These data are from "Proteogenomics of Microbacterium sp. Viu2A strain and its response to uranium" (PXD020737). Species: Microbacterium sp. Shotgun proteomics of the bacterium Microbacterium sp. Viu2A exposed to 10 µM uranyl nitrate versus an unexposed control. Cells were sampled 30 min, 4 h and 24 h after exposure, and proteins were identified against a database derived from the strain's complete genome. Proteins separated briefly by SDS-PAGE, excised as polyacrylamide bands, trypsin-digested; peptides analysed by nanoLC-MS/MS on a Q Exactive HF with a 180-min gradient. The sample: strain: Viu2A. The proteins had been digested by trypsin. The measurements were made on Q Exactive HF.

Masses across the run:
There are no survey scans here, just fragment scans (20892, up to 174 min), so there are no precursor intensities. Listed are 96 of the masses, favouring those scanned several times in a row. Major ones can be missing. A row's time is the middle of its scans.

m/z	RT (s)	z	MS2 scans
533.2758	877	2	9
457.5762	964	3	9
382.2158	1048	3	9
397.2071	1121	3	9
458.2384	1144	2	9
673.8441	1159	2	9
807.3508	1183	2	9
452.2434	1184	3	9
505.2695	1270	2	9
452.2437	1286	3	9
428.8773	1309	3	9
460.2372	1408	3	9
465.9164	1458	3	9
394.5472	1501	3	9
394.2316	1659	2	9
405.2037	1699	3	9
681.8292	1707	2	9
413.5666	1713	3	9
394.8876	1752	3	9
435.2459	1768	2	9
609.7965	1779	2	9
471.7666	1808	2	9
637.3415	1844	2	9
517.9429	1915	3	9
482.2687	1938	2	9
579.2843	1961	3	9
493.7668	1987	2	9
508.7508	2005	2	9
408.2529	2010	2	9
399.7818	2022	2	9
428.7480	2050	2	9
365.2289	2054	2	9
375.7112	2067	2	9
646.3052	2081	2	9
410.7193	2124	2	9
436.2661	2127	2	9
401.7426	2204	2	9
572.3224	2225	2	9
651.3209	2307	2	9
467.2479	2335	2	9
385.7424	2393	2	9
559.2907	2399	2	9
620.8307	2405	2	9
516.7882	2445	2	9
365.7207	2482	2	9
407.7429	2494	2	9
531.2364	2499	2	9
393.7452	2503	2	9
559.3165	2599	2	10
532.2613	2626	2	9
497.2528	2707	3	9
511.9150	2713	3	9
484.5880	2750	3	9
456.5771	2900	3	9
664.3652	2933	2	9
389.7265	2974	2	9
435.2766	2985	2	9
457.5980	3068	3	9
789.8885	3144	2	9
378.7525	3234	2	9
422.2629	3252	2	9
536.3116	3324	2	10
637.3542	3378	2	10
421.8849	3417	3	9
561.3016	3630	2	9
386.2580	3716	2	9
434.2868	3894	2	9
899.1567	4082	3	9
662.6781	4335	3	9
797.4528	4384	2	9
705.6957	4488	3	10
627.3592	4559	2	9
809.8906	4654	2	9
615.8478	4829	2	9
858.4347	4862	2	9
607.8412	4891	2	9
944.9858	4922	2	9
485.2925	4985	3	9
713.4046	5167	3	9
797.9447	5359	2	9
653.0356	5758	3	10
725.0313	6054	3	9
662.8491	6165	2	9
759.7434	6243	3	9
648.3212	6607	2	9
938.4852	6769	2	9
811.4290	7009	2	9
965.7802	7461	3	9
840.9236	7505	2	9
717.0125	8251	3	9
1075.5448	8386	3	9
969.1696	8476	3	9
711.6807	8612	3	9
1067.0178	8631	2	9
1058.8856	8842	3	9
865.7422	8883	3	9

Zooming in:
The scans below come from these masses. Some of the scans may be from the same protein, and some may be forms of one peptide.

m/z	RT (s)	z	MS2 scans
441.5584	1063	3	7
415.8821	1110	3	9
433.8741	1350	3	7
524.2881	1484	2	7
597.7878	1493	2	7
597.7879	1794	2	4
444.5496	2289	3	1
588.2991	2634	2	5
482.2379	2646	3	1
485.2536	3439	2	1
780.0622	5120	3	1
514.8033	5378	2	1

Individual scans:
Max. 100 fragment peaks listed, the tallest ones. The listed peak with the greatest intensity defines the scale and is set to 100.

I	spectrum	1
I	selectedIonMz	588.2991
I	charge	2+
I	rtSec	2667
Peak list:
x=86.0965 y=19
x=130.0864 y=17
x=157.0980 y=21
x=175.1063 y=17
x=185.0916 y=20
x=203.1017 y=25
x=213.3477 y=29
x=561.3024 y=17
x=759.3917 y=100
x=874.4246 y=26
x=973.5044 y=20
Rank 1: TTVDPTSIADR
Match probability: 0.90
Marked peaks:
86.0965  L/I immonium
175.1063  a2
185.0916  b2-H2O
203.1017  b2
561.3024  y5
759.3917  y7
874.4246  y8
973.5044  y9

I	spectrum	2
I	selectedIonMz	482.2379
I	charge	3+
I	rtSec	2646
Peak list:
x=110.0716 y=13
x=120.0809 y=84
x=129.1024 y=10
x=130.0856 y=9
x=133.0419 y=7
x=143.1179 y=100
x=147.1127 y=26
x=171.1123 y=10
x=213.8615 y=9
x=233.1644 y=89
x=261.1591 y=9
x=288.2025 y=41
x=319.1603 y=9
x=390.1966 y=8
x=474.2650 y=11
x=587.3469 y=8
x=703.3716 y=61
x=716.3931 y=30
Rank 1: GIVC(+57.02)GAHNFVAGDK
Match probability: 0.90
Marked peaks:
110.0716  H immonium
120.0809  F immonium
129.1024  y1-H2O
130.0856  y1-NH3
133.0419  C(cam) immonium
143.1179  a2
147.1127  y1
171.1123  b2
319.1603  y3
390.1966  y4

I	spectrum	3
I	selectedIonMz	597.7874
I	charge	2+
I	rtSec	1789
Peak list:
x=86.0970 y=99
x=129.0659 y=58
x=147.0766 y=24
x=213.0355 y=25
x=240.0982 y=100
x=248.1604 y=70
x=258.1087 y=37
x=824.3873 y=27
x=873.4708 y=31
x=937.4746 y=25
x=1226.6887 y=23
Rank 1: EQLGTGM(+15.99)VDTK
Match probability: 0.90
Marked peaks:
86.0970  L/I immonium
240.0982  b2-H2O
248.1604  y2
258.1087  b2
824.3873  y8
873.4708  y9-CH4SO
937.4746  y9

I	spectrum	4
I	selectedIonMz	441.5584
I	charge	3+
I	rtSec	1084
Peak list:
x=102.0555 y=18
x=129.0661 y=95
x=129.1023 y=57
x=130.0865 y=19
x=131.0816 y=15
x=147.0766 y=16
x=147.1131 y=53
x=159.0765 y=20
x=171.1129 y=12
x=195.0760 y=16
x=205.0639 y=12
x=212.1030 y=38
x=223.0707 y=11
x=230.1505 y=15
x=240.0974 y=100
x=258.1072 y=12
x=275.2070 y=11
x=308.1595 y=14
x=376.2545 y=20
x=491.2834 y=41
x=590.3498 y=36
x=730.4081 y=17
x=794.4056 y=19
Rank 1: EQLGTGM(+15.99)VDTKK
Match probability: 0.99
Marked peaks:
102.0555  a1
129.1023  y1-H2O
130.0865  y1-NH3
131.0816  GT-CO internal
147.1131  y1
159.0765  GT internal
171.1129  LG internal
205.0639  GM(+15.99) internal
230.1505  TK internal
240.0974  b2-H2O
258.1072  b2
275.2070  y2
376.2545  y3
491.2834  y4
590.3498  y5
730.4081  y7-CH4SO
794.4056  y7

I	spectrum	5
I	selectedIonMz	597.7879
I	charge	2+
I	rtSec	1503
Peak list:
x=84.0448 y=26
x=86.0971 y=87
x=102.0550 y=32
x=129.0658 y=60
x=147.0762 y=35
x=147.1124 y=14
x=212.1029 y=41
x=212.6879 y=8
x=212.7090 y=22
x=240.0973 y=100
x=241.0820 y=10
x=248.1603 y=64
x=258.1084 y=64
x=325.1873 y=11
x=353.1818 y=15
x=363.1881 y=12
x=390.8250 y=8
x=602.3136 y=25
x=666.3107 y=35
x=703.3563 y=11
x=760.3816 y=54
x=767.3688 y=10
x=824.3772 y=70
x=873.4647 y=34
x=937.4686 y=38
Same precursor as scan 3, but 5 min earlier. Shared peaks include scan 3's b2, y2, y8 and y9.
Rank 1: EQLGTGM(+15.99)VDTK
Match probability: 0.99
Marked peaks:
84.0448  E-H2O immonium
86.0971  L/I immonium
102.0550  a1
147.1124  y1
240.0973  b2-H2O
241.0820  b2-NH3
248.1603  y2
258.1084  b2
353.1818  b3-H2O
363.1881  y3
602.3136  y6-CH4SO
666.3107  y6
760.3816  y8-CH4SO
767.3688  y7
824.3772  y8
873.4647  y9-CH4SO
937.4686  y9

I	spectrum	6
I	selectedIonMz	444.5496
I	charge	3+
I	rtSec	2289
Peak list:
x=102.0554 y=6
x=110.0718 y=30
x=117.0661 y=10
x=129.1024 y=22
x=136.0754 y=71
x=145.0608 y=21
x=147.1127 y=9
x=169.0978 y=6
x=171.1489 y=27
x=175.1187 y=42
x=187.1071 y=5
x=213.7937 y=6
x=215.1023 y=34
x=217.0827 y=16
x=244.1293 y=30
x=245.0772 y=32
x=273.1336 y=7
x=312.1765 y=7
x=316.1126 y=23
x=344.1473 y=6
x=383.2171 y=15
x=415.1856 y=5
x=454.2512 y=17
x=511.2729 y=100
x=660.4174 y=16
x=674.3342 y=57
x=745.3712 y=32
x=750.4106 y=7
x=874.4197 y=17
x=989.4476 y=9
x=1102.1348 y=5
Rank 1: SGVVDEAYGAAHR
Match probability: 0.99
Marked peaks:
102.0554  E immonium
110.0718  H immonium
117.0661  a2
136.0754  Y immonium
145.0608  b2
175.1187  y1
187.1071  VD-CO internal
215.1023  VD internal
217.0827  DE-CO internal
244.1293  b3
245.0772  DE internal
312.1765  y2
316.1126  DEA internal
344.1473  VDE internal
383.2171  y3
454.2512  y4
511.2729  y5
674.3342  y6
745.3712  y7
874.4197  y8
989.4476  y9

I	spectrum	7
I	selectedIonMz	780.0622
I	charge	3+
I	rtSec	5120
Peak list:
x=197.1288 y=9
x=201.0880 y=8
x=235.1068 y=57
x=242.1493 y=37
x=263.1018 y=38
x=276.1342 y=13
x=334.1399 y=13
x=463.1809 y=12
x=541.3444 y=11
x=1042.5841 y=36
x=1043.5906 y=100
Rank 1: DFAELQPGSGHTTLVEDVAPVR
Match probability: 0.60
Marked peaks:
235.1068  a2
263.1018  b2
334.1399  b3
463.1809  b4
541.3444  y5

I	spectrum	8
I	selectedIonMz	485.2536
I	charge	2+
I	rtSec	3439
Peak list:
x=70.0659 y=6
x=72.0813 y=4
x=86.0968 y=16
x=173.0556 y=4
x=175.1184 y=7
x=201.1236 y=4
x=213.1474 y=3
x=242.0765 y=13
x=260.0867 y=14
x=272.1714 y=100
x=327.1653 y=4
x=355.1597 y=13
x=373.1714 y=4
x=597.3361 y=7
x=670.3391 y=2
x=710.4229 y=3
Rank 1: DGSLLPDPR
Match probability: 0.99
Marked peaks:
70.0659  P immonium
86.0968  L/I immonium
173.0556  b2
175.1184  y1
201.1236  SL internal
242.0765  b3-H2O
260.0867  b3
272.1714  y2
355.1597  b4-H2O
373.1714  b4
597.3361  y5
710.4229  y6

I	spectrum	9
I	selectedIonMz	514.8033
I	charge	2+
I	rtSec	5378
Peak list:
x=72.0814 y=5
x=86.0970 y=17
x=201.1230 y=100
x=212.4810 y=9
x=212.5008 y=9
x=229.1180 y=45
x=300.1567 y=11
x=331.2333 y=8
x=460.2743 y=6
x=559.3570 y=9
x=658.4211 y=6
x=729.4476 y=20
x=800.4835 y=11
Rank 1: DLAAVVELAK
Match probability: 0.99
Marked peaks:
72.0814  V immonium
86.0970  L/I immonium
201.1230  a2
229.1180  b2
300.1567  b3
331.2333  y3
460.2743  y4
658.4211  y6
729.4476  y7
800.4835  y8

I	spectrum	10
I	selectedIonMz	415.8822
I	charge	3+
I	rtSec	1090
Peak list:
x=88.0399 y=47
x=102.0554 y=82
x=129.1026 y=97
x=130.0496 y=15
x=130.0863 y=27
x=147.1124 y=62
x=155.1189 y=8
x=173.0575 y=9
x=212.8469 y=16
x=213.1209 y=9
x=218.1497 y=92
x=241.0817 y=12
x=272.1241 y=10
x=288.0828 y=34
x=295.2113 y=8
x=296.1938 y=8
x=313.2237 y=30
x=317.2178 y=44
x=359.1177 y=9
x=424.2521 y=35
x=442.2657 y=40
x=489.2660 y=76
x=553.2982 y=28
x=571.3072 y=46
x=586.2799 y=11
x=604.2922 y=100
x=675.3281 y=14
Rank 1: KALEEADGDVAK
Match probability: 0.99
Marked peaks:
88.0399  D immonium
102.0554  E immonium
129.1026  y1-H2O
130.0863  y1-NH3
147.1124  y1
213.1209  b4-NH3(2+)
218.1497  y2
272.1241  GDV internal
288.0828  DGD internal
295.2113  b3-H2O
296.1938  b3-NH3
313.2237  b3
317.2178  y3
359.1177  ADGD internal
424.2521  b4-H2O
442.2657  b4
489.2660  y5
553.2982  b5-H2O
571.3072  b5
586.2799  y6-H2O
604.2922  y6
675.3281  y7

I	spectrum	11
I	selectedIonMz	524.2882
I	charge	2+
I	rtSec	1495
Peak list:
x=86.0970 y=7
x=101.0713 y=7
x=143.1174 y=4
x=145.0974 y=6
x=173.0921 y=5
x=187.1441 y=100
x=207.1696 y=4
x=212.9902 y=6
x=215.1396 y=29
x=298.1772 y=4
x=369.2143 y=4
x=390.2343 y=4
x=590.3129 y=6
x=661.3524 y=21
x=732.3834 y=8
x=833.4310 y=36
Rank 1: TLTAAEATAAK
Match probability: 0.99
Marked peaks:
86.0970  L/I immonium
145.0974  TA-CO internal
173.0921  TA internal
187.1441  a2
215.1396  b2
298.1772  b3-H2O
369.2143  b4-H2O
390.2343  y4
590.3129  y6
661.3524  y7
732.3834  y8
833.4310  y9

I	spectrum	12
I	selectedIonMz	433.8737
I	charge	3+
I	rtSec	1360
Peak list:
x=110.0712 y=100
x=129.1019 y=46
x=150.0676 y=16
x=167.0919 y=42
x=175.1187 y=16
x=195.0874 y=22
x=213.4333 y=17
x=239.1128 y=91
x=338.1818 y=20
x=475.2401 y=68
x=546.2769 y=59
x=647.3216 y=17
Rank 1: THLDDATAHYR
Match probability: 0.99
Marked peaks:
110.0712  H immonium
175.1187  y1
239.1128  b2
338.1818  y2
475.2401  y3
546.2769  y4
647.3216  y5

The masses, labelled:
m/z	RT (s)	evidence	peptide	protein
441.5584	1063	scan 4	EQLGTGM(+15.99)VDTKK	tsf
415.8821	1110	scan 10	KALEEADGDVAK	tsf
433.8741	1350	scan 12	THLDDATAHYR	poxB
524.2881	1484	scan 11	TLTAAEATAAK	pheT
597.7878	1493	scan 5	EQLGTGM(+15.99)VDTK	tsf
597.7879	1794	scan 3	EQLGTGM(+15.99)VDTK	tsf
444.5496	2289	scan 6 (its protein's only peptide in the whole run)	SGVVDEAYGAAHR	CDP-glycerol glycerophosphotransferase family protein (A0ACD4B2J5) (rests on one peptide)
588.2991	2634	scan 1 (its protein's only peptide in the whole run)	TTVDPTSIADR	Phosphotyrosine protein phosphatase I domain-containing protein (A0AAD3X0S6) (rests on one peptide)
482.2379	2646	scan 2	GIVC(+57.02)GAHNFVAGDK	pheT
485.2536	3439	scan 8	DGSLLPDPR	Ribose-5-phosphate isomerase (A0ACD4B1J0)
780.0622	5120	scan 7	DFAELQPGSGHTTLVEDVAPVR (uncertain)	pheT, if the peptide is right
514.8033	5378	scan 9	DLAAVVELAK	dhaK

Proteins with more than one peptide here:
- Scans 2 and 11: 2 peptides of Phenylalanine--tRNA ligase beta subunit (pheT, A0A4Y4B377, Microbacterium maritypicum). These scans cover residues 81-94 and 809-819 of its 836 residues. Scan 7 may belong here too.
- Scans 3, 4, 5 and 10: 3 peptides of Translation elongation factor Ts (tsf, A0ACD4B1G6, Microbacterium maritypicum). These scans cover residues 14-36 of its 275 residues.